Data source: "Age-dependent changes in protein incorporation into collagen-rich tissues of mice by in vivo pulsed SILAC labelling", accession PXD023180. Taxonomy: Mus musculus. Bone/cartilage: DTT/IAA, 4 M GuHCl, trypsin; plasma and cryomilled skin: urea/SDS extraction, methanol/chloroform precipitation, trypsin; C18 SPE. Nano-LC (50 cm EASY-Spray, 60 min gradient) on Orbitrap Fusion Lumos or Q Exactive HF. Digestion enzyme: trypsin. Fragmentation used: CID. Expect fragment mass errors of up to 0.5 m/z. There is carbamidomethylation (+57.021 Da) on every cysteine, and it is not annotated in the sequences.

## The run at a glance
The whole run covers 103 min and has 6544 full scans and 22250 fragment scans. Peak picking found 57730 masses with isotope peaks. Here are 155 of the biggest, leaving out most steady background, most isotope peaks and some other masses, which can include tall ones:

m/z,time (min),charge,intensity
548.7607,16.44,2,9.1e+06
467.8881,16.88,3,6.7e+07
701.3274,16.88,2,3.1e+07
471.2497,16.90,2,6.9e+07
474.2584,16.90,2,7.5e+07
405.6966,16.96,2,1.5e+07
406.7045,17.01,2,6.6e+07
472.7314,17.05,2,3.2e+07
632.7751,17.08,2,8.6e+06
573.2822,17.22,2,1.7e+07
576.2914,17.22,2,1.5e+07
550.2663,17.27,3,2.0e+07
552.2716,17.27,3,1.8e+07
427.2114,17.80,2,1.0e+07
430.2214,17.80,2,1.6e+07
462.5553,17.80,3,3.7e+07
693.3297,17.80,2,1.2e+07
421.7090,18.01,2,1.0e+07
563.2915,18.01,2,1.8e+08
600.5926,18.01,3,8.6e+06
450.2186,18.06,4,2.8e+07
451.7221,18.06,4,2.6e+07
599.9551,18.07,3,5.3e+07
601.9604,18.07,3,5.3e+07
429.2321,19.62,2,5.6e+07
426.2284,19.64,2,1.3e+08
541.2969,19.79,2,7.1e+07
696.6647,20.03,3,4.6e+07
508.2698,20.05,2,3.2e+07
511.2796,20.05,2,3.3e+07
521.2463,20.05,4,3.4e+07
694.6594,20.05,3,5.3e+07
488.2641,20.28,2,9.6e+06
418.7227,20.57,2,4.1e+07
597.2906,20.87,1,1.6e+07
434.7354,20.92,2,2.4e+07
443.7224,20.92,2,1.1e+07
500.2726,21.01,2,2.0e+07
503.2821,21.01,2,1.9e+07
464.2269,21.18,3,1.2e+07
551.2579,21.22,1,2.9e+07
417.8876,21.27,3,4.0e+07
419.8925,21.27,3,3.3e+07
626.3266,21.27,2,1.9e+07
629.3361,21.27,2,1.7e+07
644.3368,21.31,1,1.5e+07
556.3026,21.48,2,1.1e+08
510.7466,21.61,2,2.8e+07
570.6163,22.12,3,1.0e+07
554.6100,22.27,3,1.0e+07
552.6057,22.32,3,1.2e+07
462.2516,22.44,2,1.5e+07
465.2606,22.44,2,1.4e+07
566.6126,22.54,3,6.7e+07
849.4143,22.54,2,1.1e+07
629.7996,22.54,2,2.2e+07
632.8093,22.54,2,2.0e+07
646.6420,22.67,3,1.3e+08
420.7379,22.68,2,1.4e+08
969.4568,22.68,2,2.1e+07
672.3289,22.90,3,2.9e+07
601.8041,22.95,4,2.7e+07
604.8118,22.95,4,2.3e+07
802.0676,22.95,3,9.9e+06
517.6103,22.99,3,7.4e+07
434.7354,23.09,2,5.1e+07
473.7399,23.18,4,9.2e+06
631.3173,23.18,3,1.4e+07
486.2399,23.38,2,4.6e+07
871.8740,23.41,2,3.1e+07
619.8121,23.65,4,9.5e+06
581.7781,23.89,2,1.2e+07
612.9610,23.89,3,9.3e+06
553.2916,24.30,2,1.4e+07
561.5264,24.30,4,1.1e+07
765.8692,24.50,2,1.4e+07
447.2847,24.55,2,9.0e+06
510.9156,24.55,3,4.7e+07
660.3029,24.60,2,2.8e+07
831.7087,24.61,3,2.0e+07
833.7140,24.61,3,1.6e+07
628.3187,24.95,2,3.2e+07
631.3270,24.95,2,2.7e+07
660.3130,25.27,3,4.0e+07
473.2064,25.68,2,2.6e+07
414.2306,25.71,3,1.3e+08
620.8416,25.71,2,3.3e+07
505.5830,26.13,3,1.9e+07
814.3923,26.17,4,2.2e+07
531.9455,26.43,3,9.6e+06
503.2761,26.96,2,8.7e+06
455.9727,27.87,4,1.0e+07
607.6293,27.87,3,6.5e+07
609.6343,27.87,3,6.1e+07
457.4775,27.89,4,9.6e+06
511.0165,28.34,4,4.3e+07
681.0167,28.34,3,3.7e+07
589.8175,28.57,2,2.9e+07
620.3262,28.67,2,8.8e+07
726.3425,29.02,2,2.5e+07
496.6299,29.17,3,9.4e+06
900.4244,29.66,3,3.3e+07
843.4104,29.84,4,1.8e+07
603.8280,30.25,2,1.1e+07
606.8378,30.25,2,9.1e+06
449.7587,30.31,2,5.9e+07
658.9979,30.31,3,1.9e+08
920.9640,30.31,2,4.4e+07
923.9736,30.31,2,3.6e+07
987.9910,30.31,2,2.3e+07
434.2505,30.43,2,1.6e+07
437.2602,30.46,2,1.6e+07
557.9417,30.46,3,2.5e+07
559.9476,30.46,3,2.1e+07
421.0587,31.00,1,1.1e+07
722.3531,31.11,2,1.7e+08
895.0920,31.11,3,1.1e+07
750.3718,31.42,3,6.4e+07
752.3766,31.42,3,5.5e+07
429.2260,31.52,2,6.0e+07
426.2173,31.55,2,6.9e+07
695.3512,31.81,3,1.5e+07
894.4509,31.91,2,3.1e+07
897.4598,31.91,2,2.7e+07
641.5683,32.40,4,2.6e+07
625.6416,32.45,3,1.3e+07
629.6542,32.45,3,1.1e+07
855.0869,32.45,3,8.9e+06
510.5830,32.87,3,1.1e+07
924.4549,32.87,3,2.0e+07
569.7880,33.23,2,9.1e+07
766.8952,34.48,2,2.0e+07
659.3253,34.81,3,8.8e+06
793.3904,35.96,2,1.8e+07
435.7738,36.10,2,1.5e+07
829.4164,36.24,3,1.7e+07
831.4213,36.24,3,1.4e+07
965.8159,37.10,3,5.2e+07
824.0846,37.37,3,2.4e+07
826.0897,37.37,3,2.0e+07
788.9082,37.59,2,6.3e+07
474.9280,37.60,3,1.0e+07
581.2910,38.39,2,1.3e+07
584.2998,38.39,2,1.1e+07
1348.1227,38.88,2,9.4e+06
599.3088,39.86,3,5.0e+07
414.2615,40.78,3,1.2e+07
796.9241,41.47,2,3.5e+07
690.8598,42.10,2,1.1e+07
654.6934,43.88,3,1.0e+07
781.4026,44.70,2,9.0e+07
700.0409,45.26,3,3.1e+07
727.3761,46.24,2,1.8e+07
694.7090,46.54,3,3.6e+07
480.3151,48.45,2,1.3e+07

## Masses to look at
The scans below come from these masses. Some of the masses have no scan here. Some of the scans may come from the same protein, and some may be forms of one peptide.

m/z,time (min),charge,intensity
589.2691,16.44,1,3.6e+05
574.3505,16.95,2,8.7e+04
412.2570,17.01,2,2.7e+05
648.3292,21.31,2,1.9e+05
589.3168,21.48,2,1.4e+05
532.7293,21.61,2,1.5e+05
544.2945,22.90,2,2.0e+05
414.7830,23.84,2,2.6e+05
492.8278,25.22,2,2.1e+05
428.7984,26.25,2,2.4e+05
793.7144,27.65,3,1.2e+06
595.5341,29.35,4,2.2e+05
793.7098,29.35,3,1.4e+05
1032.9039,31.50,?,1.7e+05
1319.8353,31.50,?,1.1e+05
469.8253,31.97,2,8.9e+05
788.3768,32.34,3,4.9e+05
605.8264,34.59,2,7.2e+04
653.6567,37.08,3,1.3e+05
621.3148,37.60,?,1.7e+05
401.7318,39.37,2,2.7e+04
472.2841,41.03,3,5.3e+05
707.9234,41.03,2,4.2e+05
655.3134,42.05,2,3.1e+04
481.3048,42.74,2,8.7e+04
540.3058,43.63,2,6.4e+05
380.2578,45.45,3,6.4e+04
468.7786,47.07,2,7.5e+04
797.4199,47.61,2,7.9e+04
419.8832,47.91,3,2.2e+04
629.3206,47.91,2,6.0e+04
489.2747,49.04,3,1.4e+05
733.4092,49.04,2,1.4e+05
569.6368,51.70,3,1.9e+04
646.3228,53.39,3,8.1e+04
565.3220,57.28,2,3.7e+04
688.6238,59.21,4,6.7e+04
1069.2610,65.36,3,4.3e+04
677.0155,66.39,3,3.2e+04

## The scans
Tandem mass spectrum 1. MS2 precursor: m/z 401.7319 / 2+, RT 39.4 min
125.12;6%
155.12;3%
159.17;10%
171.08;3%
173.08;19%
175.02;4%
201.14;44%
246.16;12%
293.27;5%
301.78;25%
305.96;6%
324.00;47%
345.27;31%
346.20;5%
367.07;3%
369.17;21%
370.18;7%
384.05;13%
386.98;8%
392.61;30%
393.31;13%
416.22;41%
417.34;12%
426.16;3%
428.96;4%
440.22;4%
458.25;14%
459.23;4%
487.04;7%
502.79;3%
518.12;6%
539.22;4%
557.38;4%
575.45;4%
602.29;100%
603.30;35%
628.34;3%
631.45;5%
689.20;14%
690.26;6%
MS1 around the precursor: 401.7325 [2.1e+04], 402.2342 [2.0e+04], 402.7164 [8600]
Suggested sequence: LSWAVAR
Confidence: confident
From: Tenascin XB (Tnxb, A0A5F8MPH8)
Fragment ions: imm W 159.17, a2 173.08, y1 175.02, b2 201.14, y2 246.16, y5++ 301.78, y3 345.27, b3-H2O 369.17, parent-H2O++ 392.61, y4 416.22, y4 isotope 417.34, b4-H2O 440.22, b4 458.25, b4 isotope 459.23, b5-H2O 539.22, b5 557.38, y5 602.29, y5 isotope 603.30, b6 628.34

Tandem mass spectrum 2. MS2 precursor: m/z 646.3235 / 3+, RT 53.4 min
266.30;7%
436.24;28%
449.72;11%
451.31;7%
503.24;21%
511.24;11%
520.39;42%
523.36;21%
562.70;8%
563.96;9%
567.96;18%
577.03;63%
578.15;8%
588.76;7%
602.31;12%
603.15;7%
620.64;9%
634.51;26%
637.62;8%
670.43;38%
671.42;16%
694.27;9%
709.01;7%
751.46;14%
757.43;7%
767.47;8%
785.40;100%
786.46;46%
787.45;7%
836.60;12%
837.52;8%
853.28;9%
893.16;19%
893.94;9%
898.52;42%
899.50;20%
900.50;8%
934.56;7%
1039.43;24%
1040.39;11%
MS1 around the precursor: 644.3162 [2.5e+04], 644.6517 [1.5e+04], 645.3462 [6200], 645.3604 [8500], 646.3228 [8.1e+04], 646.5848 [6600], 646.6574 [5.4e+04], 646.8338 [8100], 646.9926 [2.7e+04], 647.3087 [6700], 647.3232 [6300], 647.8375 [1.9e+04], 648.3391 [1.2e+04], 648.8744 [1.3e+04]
Suggested sequence: SGDGK[+6.0201]SEDAGELDFSGLLK[+6.0201]
Confidence: confident
From: Myosin-binding protein C, fast-type (Mybpc2, Q5XKE0)
Fragment ions: y2 266.30, y4 436.24, y8++ 449.72, b5 451.31, b11-H2O++ 511.24, b11++ 520.39, y5 523.36, b12-H2O++ 567.96, b12++ 577.03, b13++ 634.51, y6 670.43, y6 isotope 671.42, b15++ 751.46, y7-H2O 767.47, y7 785.40, y7 isotope 786.46, b17++ 836.60, b9 853.28, b18++ 893.16, y8 898.52, y8 isotope 899.50, b11 1039.43, b11 isotope 1040.39

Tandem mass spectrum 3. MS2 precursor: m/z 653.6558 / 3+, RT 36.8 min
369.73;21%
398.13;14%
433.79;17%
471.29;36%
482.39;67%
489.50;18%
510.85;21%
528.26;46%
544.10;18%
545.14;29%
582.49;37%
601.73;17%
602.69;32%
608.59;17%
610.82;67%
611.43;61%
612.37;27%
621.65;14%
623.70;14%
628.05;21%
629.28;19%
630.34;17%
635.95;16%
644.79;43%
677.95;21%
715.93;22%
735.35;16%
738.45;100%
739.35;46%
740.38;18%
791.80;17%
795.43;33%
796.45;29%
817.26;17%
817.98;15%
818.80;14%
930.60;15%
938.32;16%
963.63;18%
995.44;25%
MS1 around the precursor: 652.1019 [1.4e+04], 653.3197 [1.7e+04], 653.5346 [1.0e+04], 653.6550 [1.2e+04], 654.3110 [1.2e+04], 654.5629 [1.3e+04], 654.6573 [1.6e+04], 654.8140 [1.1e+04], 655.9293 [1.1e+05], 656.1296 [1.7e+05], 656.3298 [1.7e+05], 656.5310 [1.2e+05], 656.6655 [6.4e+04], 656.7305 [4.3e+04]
Suggested sequence: unknown

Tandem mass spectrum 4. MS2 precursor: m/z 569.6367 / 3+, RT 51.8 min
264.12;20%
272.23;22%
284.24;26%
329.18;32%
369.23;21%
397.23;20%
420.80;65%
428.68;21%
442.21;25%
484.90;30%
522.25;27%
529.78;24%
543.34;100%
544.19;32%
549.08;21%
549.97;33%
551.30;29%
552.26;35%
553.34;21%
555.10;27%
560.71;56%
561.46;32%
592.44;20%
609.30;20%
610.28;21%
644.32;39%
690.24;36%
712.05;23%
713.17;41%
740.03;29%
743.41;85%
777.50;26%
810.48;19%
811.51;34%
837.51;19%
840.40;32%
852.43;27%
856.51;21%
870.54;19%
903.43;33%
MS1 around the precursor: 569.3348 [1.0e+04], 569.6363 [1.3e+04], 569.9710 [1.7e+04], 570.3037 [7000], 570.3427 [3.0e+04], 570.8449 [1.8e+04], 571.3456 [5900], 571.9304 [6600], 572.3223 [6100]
Suggested sequence: DLSK[+6.0201]FDASFFGVHPK[+6.0201]
Confidence: leaning
From: Fatty acid synthase (Fasn, P19096), if the peptide is right
Fragment ions: y5++ 272.23, y3-H2O 369.23, y5 543.34, y5 isotope 544.19, y6 690.24, y13++ 740.03, y7 837.51, b8-H2O 852.43, b8 870.54

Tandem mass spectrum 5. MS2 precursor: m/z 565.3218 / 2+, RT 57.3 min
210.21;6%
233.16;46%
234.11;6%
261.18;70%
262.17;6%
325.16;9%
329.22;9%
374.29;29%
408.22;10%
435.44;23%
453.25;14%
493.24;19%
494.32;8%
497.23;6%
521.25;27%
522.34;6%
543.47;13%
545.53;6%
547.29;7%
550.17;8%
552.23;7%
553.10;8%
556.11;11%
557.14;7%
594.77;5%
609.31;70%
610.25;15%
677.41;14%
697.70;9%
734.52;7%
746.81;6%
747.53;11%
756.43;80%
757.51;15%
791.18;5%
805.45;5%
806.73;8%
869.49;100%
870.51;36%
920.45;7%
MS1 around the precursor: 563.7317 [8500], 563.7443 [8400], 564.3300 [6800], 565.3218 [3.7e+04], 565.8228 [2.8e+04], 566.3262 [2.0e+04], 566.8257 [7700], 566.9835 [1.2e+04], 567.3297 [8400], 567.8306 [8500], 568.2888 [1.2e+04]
Suggested sequence: FLLFGVQDGK[+6.0201]
Confidence: confident
From: Tenascin XB (Tnxb, A0A5F8MPH8)
Fragment ions: y2 210.21, a2 233.16, b2 261.18, y3 325.16, b3 374.29, y8++ 435.44, y4 453.25, a4 493.24, b4 521.25, b4 isotope 522.34, y5 552.23, parent-H2O++ 556.11, y6 609.31, y6 isotope 610.25, b6 677.41, y7 756.43, y7 isotope 757.51, b7 805.45, y8 869.49, y8 isotope 870.51, b8 920.45

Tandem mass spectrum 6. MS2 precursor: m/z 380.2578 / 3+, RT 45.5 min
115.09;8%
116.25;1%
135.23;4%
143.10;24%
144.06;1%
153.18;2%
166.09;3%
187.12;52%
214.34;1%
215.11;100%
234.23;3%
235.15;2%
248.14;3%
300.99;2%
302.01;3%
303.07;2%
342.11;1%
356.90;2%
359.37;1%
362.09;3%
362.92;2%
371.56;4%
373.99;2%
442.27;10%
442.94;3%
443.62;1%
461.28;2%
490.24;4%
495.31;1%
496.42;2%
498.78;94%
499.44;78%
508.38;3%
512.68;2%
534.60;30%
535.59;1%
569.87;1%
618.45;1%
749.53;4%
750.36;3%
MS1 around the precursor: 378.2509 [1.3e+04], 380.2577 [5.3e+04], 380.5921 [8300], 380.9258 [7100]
Suggested sequence: AAIK[+6.0201]LQELLK[+6.0201]
Confidence: confident
From: Ribosome-binding protein 1 (Rrbp1, Q99PL5)
Fragment ions: a2 115.09, y1-H2O 135.23, b2 143.10, y1 153.18, y2-H2O 248.14, y7++ 442.27, y8++ 498.78, y4 508.38, y9++ 534.60, y6 749.53

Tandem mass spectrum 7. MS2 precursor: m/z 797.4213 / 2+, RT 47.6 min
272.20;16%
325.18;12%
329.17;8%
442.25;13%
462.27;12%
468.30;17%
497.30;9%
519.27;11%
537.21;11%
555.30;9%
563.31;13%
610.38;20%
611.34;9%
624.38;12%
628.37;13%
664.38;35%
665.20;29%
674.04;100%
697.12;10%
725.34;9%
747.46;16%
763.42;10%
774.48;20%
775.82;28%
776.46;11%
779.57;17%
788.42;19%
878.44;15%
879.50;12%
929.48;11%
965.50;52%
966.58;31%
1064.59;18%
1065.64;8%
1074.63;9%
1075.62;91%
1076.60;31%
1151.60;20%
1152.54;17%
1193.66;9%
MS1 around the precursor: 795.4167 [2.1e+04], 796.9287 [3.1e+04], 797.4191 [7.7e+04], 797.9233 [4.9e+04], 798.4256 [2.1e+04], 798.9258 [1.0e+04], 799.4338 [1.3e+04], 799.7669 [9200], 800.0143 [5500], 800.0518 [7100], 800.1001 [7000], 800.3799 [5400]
Suggested sequence: LSQLSVSDVTTSSLR via the M+1 peak
Confidence: fairly confident
From: Tenascin XB (Tnxb, A0A5F8MPH8)
Fragment ions: b3 329.17, b4 442.25, y4 462.27, y5 563.31, b6-H2O 610.38, b6 628.37, y6 664.38, y13++ 697.12, y7 763.42, y8 878.44, b9 929.48, y9 965.50, y9 isotope 966.58, y10 1064.59, y10 isotope 1065.64, y11 1151.60, y11 isotope 1152.54

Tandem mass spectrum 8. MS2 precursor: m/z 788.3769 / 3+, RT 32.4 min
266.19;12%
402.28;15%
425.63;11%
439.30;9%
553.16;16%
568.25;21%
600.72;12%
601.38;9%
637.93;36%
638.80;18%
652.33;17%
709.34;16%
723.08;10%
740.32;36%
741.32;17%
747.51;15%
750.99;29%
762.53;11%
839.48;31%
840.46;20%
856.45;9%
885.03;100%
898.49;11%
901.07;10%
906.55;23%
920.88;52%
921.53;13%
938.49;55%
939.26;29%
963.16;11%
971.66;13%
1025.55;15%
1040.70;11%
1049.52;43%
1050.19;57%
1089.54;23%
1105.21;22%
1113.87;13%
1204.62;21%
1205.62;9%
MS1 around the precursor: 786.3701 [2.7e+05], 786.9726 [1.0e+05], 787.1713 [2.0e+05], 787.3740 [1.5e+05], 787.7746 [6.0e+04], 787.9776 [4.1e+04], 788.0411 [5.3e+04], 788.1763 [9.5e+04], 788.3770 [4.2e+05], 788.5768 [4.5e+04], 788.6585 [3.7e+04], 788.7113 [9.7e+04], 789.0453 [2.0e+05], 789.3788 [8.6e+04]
Suggested sequence: HQGVMVGMGQK[+6.0201]DSYVGDEAQSK[+6.0201]
Confidence: confident
From: Actin, cytoplasmic 1 (Actb, P60710) (or a close relative)
Fragment ions: b2 266.19, b12+++ 425.63, y4 439.30, b5 553.16, y5 568.25, b12++ 637.93, b6 652.33, b7 709.34, y7 740.32, y7 isotope 741.32, y14++ 762.53, y8 839.48, y16++ 856.45, b17++ 898.49, b18++ 963.16, y18++ 971.66, b10 1025.55, y20-H2O++ 1040.70, y20++ 1049.52, y10 1089.54, y21++ 1113.87, y11 1204.62, y11 isotope 1205.62

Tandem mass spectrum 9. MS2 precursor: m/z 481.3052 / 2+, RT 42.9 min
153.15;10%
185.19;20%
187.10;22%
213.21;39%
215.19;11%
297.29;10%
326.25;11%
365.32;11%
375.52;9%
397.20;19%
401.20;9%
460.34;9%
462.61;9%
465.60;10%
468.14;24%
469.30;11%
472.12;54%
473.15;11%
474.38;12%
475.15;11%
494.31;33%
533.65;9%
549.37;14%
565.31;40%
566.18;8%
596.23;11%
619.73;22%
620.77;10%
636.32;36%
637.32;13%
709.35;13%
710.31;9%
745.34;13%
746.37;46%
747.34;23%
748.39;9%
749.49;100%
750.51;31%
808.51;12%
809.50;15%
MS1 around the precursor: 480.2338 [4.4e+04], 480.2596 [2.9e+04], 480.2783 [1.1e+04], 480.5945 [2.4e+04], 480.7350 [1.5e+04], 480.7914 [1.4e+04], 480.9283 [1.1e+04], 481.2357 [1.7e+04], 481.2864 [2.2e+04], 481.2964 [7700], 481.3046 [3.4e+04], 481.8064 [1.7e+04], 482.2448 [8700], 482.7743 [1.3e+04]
Suggested sequence: VLISGLEPK[+6.0201]
Confidence: fairly confident
From: Tenascin XB (Tnxb, A0A5F8MPH8)
Fragment ions: y1 153.15, a2 185.19, b2 213.21, b3 326.25, y7++ 375.52, parent-H2O++ 472.12, y4-H2O 474.38, y5 549.37, b6-H2O 565.31, b6-H2O isotope 566.18, y6 636.32, y6 isotope 637.32, y7 749.49, y7 isotope 750.51, b8 809.50

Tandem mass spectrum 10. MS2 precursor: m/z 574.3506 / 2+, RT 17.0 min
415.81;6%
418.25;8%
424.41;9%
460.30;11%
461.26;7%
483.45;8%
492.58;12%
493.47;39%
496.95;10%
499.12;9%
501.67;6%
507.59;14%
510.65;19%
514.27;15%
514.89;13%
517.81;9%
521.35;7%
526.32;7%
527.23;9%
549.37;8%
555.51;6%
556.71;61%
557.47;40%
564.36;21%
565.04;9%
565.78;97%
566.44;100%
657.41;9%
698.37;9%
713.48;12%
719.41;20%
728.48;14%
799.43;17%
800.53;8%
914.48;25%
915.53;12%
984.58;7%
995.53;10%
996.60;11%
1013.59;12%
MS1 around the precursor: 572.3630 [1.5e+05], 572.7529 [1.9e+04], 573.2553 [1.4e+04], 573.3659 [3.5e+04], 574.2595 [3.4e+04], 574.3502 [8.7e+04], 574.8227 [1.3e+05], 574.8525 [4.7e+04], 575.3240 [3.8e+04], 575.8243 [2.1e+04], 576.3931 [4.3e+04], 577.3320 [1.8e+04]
Suggested sequence: K[+6.0201]VDAAANQGK[+6.0201]K[+6.0201]
Confidence: confident
From: Ribosome-binding protein 1 (Rrbp1, Q99PL5)
Fragment ions: y6 657.41, y7 728.48, y8 799.43, y8 isotope 800.53, y9 914.48, y9 isotope 915.53, b10 995.53, y10 1013.59

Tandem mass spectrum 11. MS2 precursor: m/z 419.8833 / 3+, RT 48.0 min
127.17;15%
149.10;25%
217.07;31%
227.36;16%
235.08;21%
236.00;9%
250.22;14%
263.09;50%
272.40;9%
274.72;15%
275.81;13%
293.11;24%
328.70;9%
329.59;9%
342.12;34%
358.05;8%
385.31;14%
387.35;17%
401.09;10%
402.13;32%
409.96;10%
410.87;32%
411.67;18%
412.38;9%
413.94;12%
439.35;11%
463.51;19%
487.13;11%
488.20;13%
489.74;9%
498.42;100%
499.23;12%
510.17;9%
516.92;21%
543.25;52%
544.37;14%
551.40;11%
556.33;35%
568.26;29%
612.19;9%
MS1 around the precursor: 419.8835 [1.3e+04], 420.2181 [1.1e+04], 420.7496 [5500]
Suggested sequence: FDASFFGVHPK[+6.0201]
Confidence: confident
From: Fatty acid synthase (Fasn, P19096)
Fragment ions: a2 235.08, y2 250.22, b2 263.09, y5++ 272.40, y3 387.35, parent-H2O+++ 413.94, y9++ 498.42, y5 543.25, y5 isotope 544.37, b5 568.26

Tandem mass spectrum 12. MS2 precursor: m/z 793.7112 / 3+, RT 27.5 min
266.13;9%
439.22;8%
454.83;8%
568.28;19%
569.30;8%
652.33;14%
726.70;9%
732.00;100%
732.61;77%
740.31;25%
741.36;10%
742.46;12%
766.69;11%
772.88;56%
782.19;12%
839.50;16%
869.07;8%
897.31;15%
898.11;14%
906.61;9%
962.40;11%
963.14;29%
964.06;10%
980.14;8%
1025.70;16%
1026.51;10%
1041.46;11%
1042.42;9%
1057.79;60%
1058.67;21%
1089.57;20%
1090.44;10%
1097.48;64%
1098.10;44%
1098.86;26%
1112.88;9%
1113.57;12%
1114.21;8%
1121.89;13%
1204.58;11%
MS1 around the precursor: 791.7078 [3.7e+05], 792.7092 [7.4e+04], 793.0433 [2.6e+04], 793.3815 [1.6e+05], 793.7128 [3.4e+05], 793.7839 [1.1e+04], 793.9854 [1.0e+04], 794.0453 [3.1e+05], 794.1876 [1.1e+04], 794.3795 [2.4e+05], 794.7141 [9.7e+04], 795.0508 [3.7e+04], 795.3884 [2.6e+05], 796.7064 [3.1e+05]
Compared with scan 8, this peptide measures about 16.00 Da heavier. The peaks in common include that scan's b2, b6, y4, y5, y7, y8, y10 and y11. Shifted by that mass, divided by the ion's charge: scan 8's b10 to 1041.46, b17++ to 906.61, y20++ to 1057.79, y21++ to 1121.89.
Suggested sequence: HQGVMVGM[+15.9949]GQK[+6.0201]DSYVGDEAQSK[+6.0201]
Confidence: tentative
Other contenders: HQGVM[+15.9949]VGMGQK[+6.0201]DSYVGDEAQSK[+6.0201], tentative
The fragments leave the site open.
From: Actin, cytoplasmic 1 (Actb, P60710) (or a close relative)
Fragment ions, taking the likeliest candidate: b2 266.13, y4 439.22, y5 568.28, y5 isotope 569.30, b6 652.33, y7 740.31, y7 isotope 741.36, y8 839.50, b17++ 906.61, b18-NH3++ or b18-H2O++ 962.40, b10 1041.46, b10 isotope 1042.42, y20++ 1057.79, y10 1089.57, y10 isotope 1090.44, b21++ 1114.21, y21++ 1121.89, y11 1204.58

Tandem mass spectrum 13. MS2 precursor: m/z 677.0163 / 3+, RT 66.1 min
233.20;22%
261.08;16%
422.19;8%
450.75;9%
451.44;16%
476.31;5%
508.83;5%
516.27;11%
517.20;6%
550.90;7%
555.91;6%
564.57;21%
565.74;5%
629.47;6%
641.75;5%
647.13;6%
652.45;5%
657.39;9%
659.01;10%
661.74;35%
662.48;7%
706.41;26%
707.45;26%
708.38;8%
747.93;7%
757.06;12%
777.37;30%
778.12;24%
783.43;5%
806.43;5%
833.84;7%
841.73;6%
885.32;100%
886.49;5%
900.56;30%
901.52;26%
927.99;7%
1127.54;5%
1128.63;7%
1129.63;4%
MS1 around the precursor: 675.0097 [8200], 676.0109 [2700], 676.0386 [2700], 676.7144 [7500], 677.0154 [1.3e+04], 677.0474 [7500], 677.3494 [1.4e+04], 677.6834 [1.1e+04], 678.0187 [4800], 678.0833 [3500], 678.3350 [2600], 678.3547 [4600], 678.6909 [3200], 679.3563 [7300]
Suggested sequence: FLSQPFQVAEVFTGHMGK[+6.0201]
Confidence: tentative
From: ATP synthase F(1) complex catalytic subunit beta, mitochondrial (Atp5f1b, P56480), if the peptide is right
Fragment ions: a2 233.20, b2 261.08, b4 476.31, b13++ 747.93, y14++ 777.37, y7 783.43, y15++ 841.73, y16++ 885.32

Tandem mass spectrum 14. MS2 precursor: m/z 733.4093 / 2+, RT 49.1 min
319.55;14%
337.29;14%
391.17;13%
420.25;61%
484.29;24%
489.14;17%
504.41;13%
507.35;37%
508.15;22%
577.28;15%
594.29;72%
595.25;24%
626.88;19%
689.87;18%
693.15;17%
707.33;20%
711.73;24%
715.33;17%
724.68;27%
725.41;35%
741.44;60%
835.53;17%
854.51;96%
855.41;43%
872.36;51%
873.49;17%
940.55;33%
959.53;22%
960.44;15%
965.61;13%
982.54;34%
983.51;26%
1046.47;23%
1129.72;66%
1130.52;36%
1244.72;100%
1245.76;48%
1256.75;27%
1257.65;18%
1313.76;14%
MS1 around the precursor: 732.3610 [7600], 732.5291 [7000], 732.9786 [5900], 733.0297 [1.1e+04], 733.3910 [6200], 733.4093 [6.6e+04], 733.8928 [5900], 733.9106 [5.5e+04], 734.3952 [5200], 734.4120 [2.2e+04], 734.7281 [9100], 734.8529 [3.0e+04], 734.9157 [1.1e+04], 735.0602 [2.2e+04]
Suggested sequence: SK[+6.0201]DFQLFSSPLGK[+6.0201]
Confidence: confident
From: Serotransferrin (Tf, Q921I1)
Fragment ions: b3 337.29, y4 420.25, b4 484.29, y5 507.35, y6-NH3 577.28, y6 594.29, y12++ 689.87, b6-H2O 707.33, parent-H2O++ 724.68, b6 725.41, y7 741.44, y8 854.51, y8 isotope 855.41, b7 872.36, b7 isotope 873.49, b8 959.53, b8 isotope 960.44, y9-NH3 965.61, y9 982.54, y9 isotope 983.51, b9 1046.47, y10 1129.72, y10 isotope 1130.52, y11 1244.72, y11 isotope 1245.76, b11 1256.75, b11 isotope 1257.65, b12 1313.76

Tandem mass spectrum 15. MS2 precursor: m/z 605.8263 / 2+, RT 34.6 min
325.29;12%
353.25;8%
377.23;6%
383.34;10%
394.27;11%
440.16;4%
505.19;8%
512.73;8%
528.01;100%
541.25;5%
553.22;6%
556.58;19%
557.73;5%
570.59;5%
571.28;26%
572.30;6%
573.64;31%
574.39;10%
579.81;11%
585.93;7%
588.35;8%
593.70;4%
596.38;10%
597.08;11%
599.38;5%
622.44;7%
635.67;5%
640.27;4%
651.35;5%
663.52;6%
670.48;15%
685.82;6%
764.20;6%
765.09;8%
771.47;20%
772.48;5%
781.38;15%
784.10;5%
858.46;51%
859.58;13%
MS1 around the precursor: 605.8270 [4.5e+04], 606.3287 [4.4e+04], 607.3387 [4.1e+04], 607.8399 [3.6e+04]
Suggested sequence: VGPVSTVGMTEK[+6.0201]
Confidence: confident
From: Tenascin XB (Tnxb, A0A5F8MPH8)
Fragment ions: a4 325.29, b4 353.25, y3 383.34, b5 440.16, y10++ 528.01, b6 541.25, y5-H2O 553.22, y11++ 556.58, y5 571.28, y5 isotope 572.30, parent-H2O++ 597.08, b7-H2O 622.44, b7 640.27, y6 670.48, y7 771.47, y7 isotope 772.48, y8 858.46, y8 isotope 859.58

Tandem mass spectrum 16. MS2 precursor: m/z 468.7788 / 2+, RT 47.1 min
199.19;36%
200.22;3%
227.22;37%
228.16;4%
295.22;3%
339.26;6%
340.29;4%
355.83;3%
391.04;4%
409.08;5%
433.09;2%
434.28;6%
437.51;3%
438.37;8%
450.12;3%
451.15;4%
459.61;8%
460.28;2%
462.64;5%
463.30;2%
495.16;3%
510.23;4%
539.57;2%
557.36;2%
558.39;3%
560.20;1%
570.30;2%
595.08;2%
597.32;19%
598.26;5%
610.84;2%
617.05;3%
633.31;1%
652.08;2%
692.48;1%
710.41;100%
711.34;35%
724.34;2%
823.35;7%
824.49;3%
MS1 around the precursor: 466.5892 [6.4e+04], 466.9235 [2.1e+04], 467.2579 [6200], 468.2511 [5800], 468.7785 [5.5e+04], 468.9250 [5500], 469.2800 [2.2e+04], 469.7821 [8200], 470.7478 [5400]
Suggested sequence: no confident match

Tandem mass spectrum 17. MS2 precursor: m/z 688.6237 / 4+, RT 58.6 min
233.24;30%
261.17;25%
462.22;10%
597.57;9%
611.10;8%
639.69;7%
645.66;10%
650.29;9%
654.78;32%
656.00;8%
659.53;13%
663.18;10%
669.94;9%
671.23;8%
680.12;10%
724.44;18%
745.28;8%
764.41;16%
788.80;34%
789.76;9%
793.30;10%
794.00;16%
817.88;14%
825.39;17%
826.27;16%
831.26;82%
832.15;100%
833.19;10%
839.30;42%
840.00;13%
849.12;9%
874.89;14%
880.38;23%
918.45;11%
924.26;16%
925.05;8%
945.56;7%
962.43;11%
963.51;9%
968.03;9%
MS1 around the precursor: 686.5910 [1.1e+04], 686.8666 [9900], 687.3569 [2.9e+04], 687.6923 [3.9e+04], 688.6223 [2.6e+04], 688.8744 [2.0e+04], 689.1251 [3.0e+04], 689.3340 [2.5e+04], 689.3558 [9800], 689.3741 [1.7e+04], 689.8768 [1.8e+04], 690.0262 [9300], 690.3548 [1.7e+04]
Suggested sequence: IFNSGADLSGITEENAPLK[+6.0201]LSQAVHK[+6.0201]
Confidence: fairly confident
From: Alpha-1-antitrypsin 1-5 (Serpina1e, Q00898)
Fragment ions: a2 233.24, b2 261.17, b4 462.22, y16+++ 597.57, y18+++ 645.66, y12++ 659.53, y21+++ 745.28, y22+++ 764.41, y14++ 788.80, y23+++ 793.30, y24+++ 831.26, y15++ 839.30, y25+++ 880.38, y17++ 924.26, b10-NH3 945.56, b10 962.43, y18++ 968.03

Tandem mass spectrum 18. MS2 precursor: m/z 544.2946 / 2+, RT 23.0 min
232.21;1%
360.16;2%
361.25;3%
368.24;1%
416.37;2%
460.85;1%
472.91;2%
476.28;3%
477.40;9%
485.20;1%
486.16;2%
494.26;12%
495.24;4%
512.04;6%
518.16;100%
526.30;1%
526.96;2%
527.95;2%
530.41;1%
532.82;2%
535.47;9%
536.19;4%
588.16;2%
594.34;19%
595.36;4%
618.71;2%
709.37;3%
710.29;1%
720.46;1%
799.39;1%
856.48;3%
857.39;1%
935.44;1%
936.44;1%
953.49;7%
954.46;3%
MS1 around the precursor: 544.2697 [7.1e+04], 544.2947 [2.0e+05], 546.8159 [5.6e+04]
Suggested sequence: K[+6.0201]PFDPENTK[+6.0201]
Confidence: confident
From: Alpha-1-antitrypsin 1-5 (Serpina1e, Q00898)
Fragment ions: b2 232.21, b3-H2O 361.25, y3 368.24, b4-H2O 476.28, y8++ 477.40, b4 494.26, b4 isotope 495.24, parent-H2O++ 535.47, y5 594.34, y5 isotope 595.36, y6 709.37, y6 isotope 710.29, y7 856.48, y7 isotope 857.39, y8 953.49, y8 isotope 954.46

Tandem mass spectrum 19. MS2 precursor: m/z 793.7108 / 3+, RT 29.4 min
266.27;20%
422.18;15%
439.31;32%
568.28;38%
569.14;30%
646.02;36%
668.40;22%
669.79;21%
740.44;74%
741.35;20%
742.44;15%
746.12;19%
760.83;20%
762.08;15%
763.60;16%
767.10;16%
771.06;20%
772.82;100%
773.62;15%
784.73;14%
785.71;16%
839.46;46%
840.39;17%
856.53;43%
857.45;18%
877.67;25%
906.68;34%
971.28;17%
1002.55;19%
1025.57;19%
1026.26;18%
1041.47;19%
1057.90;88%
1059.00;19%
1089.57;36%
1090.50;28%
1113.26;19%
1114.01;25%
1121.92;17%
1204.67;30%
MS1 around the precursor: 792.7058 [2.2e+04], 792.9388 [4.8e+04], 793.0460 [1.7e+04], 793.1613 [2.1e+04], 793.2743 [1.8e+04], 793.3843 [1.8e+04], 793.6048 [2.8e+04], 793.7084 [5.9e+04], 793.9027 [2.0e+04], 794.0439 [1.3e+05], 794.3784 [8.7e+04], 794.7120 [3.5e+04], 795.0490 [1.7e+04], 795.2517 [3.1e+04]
Against scan 8, the neutral mass is about 16.00 Da heavier. Recurring here: scan 8's b2, y4, y5, y7, y8, y10 and y11. Shifted by that mass, divided by the ion's charge: that scan's b6 to 668.40, b10 to 1041.47, b12++ to 646.02, b17++ to 906.68, b18++ to 971.28.
Suggested sequence: HQGVM[+15.9949]VGMGQK[+6.0201]DSYVGDEAQSK[+6.0201]
Confidence: fairly confident
Other contenders: HQGVMVGM[+15.9949]GQK[+6.0201]DSYVGDEAQSK[+6.0201], doubtful
The fragments leave the site open.
From: Actin, cytoplasmic 1 (Actb, P60710) (or a close relative)
Fragment ions, taking the likeliest candidate: b2 266.27, b4 422.18, y4 439.31, y5 568.28, b12++ 646.02, b6 668.40, y12++ 669.79, y7 740.44, y7 isotope 741.35, b14++ 771.06, y8 839.46, y8 isotope 840.39, y16++ or b8 856.53, b17++ 906.68, b18++ 971.28, y9 1002.55, b10 1041.47, y20++ 1057.90, y10 1089.57, y10 isotope 1090.50, b21++ 1114.01, y21++ 1121.92, y11 1204.67

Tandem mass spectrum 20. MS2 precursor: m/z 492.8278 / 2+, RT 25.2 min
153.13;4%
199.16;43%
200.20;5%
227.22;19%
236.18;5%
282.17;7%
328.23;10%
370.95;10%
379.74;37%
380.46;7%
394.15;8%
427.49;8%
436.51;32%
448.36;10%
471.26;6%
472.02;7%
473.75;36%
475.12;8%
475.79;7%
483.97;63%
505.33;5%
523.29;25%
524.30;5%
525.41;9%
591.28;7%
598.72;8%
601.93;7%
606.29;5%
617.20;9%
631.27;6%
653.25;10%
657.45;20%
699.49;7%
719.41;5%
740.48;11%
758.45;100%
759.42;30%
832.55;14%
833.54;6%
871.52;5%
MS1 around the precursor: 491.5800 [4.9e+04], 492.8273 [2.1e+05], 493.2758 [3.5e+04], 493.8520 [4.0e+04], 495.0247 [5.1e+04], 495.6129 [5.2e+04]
Suggested sequence: LLTK[+6.0201]EQLK[+6.0201]
Confidence: confident
From: Serpin H1 (Serpinh1, P19324)
Fragment ions: y1 153.13, a2 199.16, b2 227.22, b3 328.23, y6-H2O++ 370.95, y6++ 379.74, y3 394.15, y7++ 436.51, parent-H2O++ 483.97, y4-H2O 505.33, y4 523.29, y4 isotope 524.30, b5 591.28, y5 657.45, b6 719.41, y6-H2O 740.48, y6 758.45, y6 isotope 759.42, b7 832.55, b7 isotope 833.54, y7 871.52

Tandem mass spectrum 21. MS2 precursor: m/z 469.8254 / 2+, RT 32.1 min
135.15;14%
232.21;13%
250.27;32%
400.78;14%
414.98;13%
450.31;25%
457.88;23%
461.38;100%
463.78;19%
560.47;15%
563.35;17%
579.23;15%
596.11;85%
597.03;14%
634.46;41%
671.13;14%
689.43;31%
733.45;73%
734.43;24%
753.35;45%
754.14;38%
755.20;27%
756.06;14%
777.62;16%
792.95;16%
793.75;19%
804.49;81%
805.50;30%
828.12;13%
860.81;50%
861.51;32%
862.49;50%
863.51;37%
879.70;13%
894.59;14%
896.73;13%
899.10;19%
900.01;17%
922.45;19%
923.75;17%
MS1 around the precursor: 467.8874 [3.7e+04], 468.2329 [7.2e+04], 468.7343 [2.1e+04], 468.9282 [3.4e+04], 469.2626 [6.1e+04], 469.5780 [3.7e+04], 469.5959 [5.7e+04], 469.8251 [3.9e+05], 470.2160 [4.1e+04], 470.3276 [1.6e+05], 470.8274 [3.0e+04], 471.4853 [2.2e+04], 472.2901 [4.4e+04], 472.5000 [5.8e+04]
Suggested sequence: K[+6.0201]AVAISLPK[+6.0201]
Confidence: confident
From: Serpin H1 (Serpinh1, P19324)
Fragment ions: y1-H2O 135.15, y2-H2O 232.21, y2 250.27, y4 450.31, y5 563.35, y6 634.46, b7 689.43, y7 733.45, y7 isotope 734.43, y8 804.49, y8 isotope 805.50

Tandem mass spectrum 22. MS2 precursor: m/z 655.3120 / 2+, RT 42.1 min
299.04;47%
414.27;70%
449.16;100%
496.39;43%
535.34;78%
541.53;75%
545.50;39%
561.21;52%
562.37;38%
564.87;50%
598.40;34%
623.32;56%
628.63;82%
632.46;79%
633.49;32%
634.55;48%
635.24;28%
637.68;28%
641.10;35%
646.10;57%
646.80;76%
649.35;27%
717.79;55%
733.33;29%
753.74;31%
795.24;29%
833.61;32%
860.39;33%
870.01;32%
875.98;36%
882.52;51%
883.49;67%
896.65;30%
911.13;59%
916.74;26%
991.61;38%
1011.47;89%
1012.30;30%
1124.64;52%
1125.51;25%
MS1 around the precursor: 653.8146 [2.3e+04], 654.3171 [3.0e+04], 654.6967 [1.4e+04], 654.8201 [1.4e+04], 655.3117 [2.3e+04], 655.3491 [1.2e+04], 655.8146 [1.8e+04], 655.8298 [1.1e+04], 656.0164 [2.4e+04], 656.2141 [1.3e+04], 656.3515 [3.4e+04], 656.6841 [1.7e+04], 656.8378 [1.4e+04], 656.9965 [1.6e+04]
Suggested sequence: NALESYAFNM[+15.9949]K[+6.0201]
Confidence: confident
From: Heat shock 70 kDa protein 1A (Hspa1a, Q61696) (or a close relative)
Fragment ions: b3 299.04, y3 414.27, y4 561.21, y10++ 598.40, y5 632.46, y5 isotope 633.49, parent-H2O++ 646.80, y6 795.24, y7 882.52, b8 896.65, y8 1011.47, y8 isotope 1012.30, y9 1124.64, y9 isotope 1125.51

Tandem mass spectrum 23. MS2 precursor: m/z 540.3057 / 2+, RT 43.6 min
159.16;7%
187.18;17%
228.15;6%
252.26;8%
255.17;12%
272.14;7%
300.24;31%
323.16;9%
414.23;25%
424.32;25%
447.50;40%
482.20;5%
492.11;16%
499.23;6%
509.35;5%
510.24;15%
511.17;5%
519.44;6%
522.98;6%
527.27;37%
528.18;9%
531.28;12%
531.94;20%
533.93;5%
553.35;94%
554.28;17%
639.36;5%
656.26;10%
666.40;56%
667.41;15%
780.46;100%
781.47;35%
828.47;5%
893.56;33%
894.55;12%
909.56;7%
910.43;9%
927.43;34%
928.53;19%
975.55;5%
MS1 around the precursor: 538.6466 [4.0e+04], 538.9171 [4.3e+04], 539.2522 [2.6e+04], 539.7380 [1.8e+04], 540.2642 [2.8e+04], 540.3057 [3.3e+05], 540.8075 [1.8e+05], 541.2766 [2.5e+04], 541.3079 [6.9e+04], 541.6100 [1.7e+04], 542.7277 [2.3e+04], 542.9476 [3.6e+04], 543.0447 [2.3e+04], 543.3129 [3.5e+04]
Suggested sequence: DALNIETAVK[+6.0201]
Confidence: confident
From: Annexin A2 (Anxa2, P07356)
Fragment ions: a2 159.16, b2 187.18, y2 252.26, a3 272.14, b3 300.24, y3 323.16, b4 414.23, y4 424.32, y8++ 447.50, a5 499.23, b5-H2O 509.35, b5-NH3 510.24, b5-NH3 isotope 511.17, b5 527.27, b5 isotope 528.18, parent-H2O++ 531.28, y5 553.35, y5 isotope 554.28, b6-NH3 639.36, b6 656.26, y6 666.40, y6 isotope 667.41, y7 780.46, y7 isotope 781.47, b8 828.47, y8 893.56, y8 isotope 894.55, b9-H2O 909.56, b9-NH3 910.43, b9 927.43, b9 isotope 928.53

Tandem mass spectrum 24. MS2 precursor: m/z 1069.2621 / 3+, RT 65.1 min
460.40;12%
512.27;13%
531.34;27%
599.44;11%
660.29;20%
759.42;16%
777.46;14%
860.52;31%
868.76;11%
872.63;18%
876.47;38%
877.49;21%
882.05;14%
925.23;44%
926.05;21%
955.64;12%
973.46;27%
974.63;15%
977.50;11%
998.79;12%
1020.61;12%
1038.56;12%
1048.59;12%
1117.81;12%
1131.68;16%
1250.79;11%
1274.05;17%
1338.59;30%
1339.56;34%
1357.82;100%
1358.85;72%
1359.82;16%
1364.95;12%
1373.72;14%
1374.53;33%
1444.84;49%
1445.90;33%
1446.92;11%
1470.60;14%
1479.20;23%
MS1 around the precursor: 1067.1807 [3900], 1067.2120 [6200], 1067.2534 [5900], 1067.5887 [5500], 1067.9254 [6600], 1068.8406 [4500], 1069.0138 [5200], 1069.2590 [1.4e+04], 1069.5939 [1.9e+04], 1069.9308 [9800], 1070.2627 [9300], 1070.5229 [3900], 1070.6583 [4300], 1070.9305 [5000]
Suggested sequence: K[+6.0201]YTLPPGVDPTLVSSSLSPEGTLTVEAPLPK[+6.0201]
Confidence: fairly confident
From: Heat shock protein beta-1 (Hspb1, P14602)
Fragment ions: y4 460.40, b4 512.27, y5 531.34, y6 660.29, y7 759.42, y8 860.52, b17-H2O++ 872.63, b18++ 925.23, y9-H2O 955.64, b19++ or y9 973.46, b9 977.50, y11 1131.68, y25++ 1250.79, b25++ 1274.05, b26++ 1338.59, y13 1357.82, y13 isotope 1358.85, b27-H2O++ 1364.95, b27++ 1373.72, y14 1444.84, y14 isotope 1445.90, b29++ 1479.20

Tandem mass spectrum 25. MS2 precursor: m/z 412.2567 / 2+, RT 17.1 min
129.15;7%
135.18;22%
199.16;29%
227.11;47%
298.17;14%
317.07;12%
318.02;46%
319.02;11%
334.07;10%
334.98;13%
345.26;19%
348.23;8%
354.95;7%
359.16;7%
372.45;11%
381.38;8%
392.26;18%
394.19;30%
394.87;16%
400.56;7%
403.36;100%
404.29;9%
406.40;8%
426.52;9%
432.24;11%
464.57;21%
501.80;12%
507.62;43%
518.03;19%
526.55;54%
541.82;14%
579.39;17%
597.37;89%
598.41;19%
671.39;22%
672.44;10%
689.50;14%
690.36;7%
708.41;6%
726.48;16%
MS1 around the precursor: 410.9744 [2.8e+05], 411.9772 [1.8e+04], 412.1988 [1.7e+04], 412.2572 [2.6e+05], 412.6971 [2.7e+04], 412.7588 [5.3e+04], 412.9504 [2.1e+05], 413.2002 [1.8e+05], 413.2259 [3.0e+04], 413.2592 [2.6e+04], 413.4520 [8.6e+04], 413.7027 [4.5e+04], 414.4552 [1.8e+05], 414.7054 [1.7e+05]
Suggested sequence: PEAK[+6.0201]PAAK[+6.0201]
Confidence: confident
From: Myosin-binding protein C, fast-type (Mybpc2, Q5XKE0)
Fragment ions: y1-H2O 135.18, a2 199.16, b2 227.11, b3 298.17, y7-H2O++ 354.95, y4 392.26, parent-H2O++ 403.36, b4 432.24, y5 526.55, y6-H2O 579.39, y6 597.37, y6 isotope 598.41, b7 671.39, b7 isotope 672.44, y7-H2O 708.41, y7 726.48

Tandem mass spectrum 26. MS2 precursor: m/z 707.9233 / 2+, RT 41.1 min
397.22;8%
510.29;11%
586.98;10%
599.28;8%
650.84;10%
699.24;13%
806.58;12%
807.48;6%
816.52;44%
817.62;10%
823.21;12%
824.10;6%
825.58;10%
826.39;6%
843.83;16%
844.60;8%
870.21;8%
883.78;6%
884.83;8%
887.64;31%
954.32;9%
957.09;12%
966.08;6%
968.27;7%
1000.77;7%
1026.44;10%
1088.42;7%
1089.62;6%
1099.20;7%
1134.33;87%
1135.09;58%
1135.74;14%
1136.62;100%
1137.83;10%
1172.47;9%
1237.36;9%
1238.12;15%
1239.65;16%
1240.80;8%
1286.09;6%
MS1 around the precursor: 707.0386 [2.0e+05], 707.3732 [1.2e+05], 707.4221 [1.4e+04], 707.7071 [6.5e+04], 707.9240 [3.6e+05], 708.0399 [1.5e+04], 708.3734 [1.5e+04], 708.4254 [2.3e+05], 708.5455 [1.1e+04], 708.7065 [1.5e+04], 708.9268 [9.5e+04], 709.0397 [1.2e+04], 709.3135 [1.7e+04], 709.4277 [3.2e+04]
Suggested sequence: EITALAPSTMK[+6.0201]IK[+6.0201]
Confidence: confident
From: Actin, cytoplasmic 1 (Actb, P60710) (or a close relative)
Fragment ions: b4-H2O 397.22, b5-H2O 510.29, y11++ 586.98, b6 599.28, parent-H2O++ 699.24, y7 816.52, y7 isotope 817.62, y8 887.64, y9 1000.77, y11 1172.47

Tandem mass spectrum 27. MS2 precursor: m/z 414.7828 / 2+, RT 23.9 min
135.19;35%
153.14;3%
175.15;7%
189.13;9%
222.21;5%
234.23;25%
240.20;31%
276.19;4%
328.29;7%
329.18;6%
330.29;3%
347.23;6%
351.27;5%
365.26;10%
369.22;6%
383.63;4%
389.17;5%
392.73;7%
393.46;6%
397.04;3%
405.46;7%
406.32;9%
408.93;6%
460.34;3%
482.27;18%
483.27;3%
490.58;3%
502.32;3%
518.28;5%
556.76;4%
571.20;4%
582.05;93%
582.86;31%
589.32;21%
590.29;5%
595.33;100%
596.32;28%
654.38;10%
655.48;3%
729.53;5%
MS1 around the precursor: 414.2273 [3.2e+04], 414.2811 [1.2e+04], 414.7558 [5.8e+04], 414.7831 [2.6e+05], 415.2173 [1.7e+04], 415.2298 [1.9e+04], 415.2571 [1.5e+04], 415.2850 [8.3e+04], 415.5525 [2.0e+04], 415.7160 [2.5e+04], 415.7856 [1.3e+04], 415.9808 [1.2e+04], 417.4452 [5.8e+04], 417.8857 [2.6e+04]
Suggested sequence: VK[+6.0201]LIESK[+6.0201]
Confidence: confident
From: Thioredoxin (Txn, P10639) (or a close relative)
Fragment ions: y1-H2O 135.19, y1 153.14, b2 234.23, y2 240.20, b3 347.23, y3-H2O 351.27, y6++ 365.26, y3 369.22, b4 460.34, y4 482.27, y4 isotope 483.27, b5 589.32, b5 isotope 590.29, y5 595.33, y5 isotope 596.32, y6 729.53

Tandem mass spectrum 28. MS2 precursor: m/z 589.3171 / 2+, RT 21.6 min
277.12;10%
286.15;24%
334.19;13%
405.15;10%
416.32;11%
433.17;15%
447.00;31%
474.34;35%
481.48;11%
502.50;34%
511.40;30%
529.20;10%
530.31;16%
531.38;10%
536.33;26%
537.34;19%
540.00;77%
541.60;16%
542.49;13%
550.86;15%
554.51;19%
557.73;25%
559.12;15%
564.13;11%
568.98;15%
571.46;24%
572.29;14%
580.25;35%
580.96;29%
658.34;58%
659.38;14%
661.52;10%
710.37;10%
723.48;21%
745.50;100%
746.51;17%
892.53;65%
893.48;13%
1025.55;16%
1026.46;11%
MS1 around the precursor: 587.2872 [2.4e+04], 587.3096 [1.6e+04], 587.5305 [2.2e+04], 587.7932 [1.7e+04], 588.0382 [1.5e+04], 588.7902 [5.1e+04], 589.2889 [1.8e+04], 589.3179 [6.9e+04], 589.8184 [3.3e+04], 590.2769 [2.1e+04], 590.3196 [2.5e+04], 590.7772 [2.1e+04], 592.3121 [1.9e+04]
Suggested sequence: VGEFSGANK[+6.0201]EK[+6.0201]
Confidence: confident
From: Thioredoxin (Txn, P10639)
Fragment ions: b3 286.15, a4 405.15, y3 416.32, b4 433.17, y8++ 447.00, y9++ 511.40, y4 530.31, y10++ 540.00, parent-H2O++ 580.25, y6 658.34, y6 isotope 659.38, y7 745.50, y7 isotope 746.51, y8 892.53, y8 isotope 893.48, b10 1025.55, b10 isotope 1026.46

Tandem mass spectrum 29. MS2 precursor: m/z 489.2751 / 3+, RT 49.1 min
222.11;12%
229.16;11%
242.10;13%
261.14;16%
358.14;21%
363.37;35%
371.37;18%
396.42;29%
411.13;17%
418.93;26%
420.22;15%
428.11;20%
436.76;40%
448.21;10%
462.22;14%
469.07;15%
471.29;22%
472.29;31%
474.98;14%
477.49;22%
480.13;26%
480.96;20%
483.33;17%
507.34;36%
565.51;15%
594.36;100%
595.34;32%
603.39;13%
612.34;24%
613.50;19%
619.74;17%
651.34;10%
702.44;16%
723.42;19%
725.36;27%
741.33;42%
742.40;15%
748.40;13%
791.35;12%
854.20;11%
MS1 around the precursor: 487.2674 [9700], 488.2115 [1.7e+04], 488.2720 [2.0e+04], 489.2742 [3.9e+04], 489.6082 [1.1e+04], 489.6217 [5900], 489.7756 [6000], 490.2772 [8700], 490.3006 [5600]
Same neutral mass as scan 14, at another charge and at about the same time. Recurring here: scan 14's b6, y4, y5, y6 and y7.
Suggested sequence: SK[+6.0201]DFQLFSSPLGK[+6.0201]
Confidence: confident
From: Serotransferrin (Tf, Q921I1)
Fragment ions: b2 222.11, b6++ 363.37, y7++ 371.37, y8-H2O++ 418.93, y4 420.22, b7++ 436.76, b8-H2O++ 471.29, y5 507.34, y10++ 565.51, y6 594.36, y6 isotope 595.34, b5 612.34, y7-H2O 723.42, b6 725.36, y7 741.33, y7 isotope 742.40

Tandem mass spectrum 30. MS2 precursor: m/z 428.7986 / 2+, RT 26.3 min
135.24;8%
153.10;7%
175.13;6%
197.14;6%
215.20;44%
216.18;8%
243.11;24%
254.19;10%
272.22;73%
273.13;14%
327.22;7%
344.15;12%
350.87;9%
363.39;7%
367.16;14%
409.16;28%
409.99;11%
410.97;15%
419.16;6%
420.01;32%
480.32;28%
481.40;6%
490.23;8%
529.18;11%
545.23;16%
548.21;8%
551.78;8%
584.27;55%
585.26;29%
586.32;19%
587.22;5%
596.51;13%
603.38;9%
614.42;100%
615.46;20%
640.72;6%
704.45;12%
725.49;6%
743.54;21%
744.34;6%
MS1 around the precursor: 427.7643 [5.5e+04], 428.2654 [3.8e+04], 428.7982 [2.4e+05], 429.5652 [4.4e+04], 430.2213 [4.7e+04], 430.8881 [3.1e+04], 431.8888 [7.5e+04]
Suggested sequence: LEK[+6.0201]LLTK[+6.0201]
Confidence: confident
From: Serpin H1 (Serpinh1, P19324)
Fragment ions: y1 153.10, a2 215.20, b2 243.11, y2 254.19, y6-H2O++ 363.39, y3 367.16, parent-H2O++ 420.01, y4 480.32, y4 isotope 481.40, b4 490.23, b5 603.38, y5 614.42, y5 isotope 615.46, b6 704.45, y6-H2O 725.49, y6 743.54

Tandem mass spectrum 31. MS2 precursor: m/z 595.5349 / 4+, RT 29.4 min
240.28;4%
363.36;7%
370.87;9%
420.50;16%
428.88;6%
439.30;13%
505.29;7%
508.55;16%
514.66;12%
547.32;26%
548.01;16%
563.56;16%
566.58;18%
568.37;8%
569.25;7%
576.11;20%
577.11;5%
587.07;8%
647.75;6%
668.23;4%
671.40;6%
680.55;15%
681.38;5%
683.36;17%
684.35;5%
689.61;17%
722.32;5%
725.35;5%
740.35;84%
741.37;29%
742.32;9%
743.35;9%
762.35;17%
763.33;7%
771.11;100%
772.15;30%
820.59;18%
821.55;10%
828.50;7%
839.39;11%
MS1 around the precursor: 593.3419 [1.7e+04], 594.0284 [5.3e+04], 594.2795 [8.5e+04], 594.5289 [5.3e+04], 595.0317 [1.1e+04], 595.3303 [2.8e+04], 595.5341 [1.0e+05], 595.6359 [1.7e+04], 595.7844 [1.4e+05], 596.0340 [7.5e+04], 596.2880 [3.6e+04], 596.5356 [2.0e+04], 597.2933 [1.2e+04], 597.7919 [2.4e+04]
Same neutral mass as scan 19, in a different charge state and at about the same time. The peaks in common include that scan's b6, b14++, y4, y5 and y7.
Suggested sequence: HQGVM[+15.9949]VGMGQK[+6.0201]DSYVGDEAQSK[+6.0201]
Confidence: fairly confident
From: Actin, cytoplasmic 1 (Actb, P60710) (or a close relative)
Fragment ions: y2 240.28, b7++ 363.36, y7++ 370.87, b8++ 428.88, y4 439.30, b15+++ 547.32, b16+++ 566.58, y5 568.37, b6 668.23, b13-H2O++ or y19-H2O+++ 680.55, y6 683.36, y6 isotope 684.35, b13++ 689.61, y7-H2O 722.32, b7 725.35, y7 740.35, y7 isotope 741.37, b14++ 771.11, b15++ 820.59, y8 or b8-NH3 839.39

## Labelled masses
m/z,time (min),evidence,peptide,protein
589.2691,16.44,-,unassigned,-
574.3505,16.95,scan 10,K[+6.0201]VDAAANQGK[+6.0201]K[+6.0201],Rrbp1
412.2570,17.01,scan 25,PEAK[+6.0201]PAAK[+6.0201],Mybpc2
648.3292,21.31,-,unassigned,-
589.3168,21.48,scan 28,VGEFSGANK[+6.0201]EK[+6.0201],Txn
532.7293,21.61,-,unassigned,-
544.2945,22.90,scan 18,K[+6.0201]PFDPENTK[+6.0201],Serpina1e
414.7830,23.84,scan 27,VK[+6.0201]LIESK[+6.0201],Txn (or a close relative)
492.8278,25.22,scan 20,LLTK[+6.0201]EQLK[+6.0201],Serpinh1
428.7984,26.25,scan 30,LEK[+6.0201]LLTK[+6.0201],Serpinh1
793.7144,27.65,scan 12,HQGVMVGM[+15.9949]GQK[+6.0201]DSYVGDEAQSK[+6.0201] (site uncertain),Actb (or a close relative)
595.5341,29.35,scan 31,HQGVM[+15.9949]VGMGQK[+6.0201]DSYVGDEAQSK[+6.0201],Actb (or a close relative)
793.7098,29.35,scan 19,HQGVM[+15.9949]VGMGQK[+6.0201]DSYVGDEAQSK[+6.0201] (site uncertain),Actb (or a close relative)
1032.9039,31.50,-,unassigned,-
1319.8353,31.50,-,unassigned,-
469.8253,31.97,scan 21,K[+6.0201]AVAISLPK[+6.0201],Serpinh1
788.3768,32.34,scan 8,HQGVMVGMGQK[+6.0201]DSYVGDEAQSK[+6.0201],Actb (or a close relative)
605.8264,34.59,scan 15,VGPVSTVGMTEK[+6.0201],Tnxb
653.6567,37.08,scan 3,unassigned,-
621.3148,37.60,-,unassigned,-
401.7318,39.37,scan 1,LSWAVAR,Tnxb
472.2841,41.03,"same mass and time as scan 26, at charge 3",EITALAPSTMK[+6.0201]IK[+6.0201],Actb (or a close relative)
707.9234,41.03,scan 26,EITALAPSTMK[+6.0201]IK[+6.0201],Actb (or a close relative)
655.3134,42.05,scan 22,NALESYAFNM[+15.9949]K[+6.0201],Hspa1a (or a close relative)
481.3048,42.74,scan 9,VLISGLEPK[+6.0201],Tnxb
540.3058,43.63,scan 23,DALNIETAVK[+6.0201],Anxa2
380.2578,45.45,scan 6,AAIK[+6.0201]LQELLK[+6.0201],Rrbp1
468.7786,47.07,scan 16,unassigned,-
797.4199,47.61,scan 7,LSQLSVSDVTTSSLR via the M+1 peak,Tnxb
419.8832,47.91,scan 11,FDASFFGVHPK[+6.0201],Fasn
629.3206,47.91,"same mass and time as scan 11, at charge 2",FDASFFGVHPK[+6.0201],Fasn
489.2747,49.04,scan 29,SK[+6.0201]DFQLFSSPLGK[+6.0201],Tf
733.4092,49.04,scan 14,SK[+6.0201]DFQLFSSPLGK[+6.0201],Tf
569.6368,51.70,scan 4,DLSK[+6.0201]FDASFFGVHPK[+6.0201] (uncertain),"Fasn, if the peptide is right"
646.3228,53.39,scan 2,SGDGK[+6.0201]SEDAGELDFSGLLK[+6.0201],Mybpc2
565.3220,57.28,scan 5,FLLFGVQDGK[+6.0201],Tnxb
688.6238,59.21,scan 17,IFNSGADLSGITEENAPLK[+6.0201]LSQAVHK[+6.0201],Serpina1e
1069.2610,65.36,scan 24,K[+6.0201]YTLPPGVDPTLVSSSLSPEGTLTVEAPLPK[+6.0201],Hspb1
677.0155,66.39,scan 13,FLSQPFQVAEVFTGHMGK[+6.0201] (uncertain),"Atp5f1b, if the peptide is right"

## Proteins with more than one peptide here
- Scans 1, 5, 7, 9 and 15: 5 peptides of Tenascin XB (Tnxb, A0A5F8MPH8). These scans cover residues 1966-1975, 3144-3155, 3686-3692, 3721-3729 and 3770-3784 of its 4356 residues.
- Scans 2 and 25: 2 peptides of Myosin-binding protein C, fast-type (Mybpc2, Q5XKE0). These scans cover residues 2-9 and 167-185 of its 1136 residues.
- Scans 6 and 10: 2 peptides of Ribosome-binding protein 1 (Rrbp1, Q99PL5). These scans cover residues 792-802 and 1561-1570 of its 1605 residues.
- Scans 8, 12, 19, 26 and 31: 2 peptides of Actin, cytoplasmic 1 (Actb, P60710). These scans cover residues 40-61 and 316-328 of its 375 residues. Each could also come from a close relative.
- Scans 17 and 18: 2 peptides of Alpha-1-antitrypsin 1-5 (Serpina1e, Q00898). These scans cover residues 214-222 and 329-354 of its 413 residues.
- Scans 20, 21 and 30: 3 peptides of Serpin H1 (Serpinh1, P19324). These scans cover residues 280-290 and 299-307 of its 417 residues.
- Scans 27 and 28: 2 peptides of Thioredoxin (Txn, P10639). These scans cover residues 2-8 and 86-96 of its 105 residues. 1 of the peptides could also come from a close relative.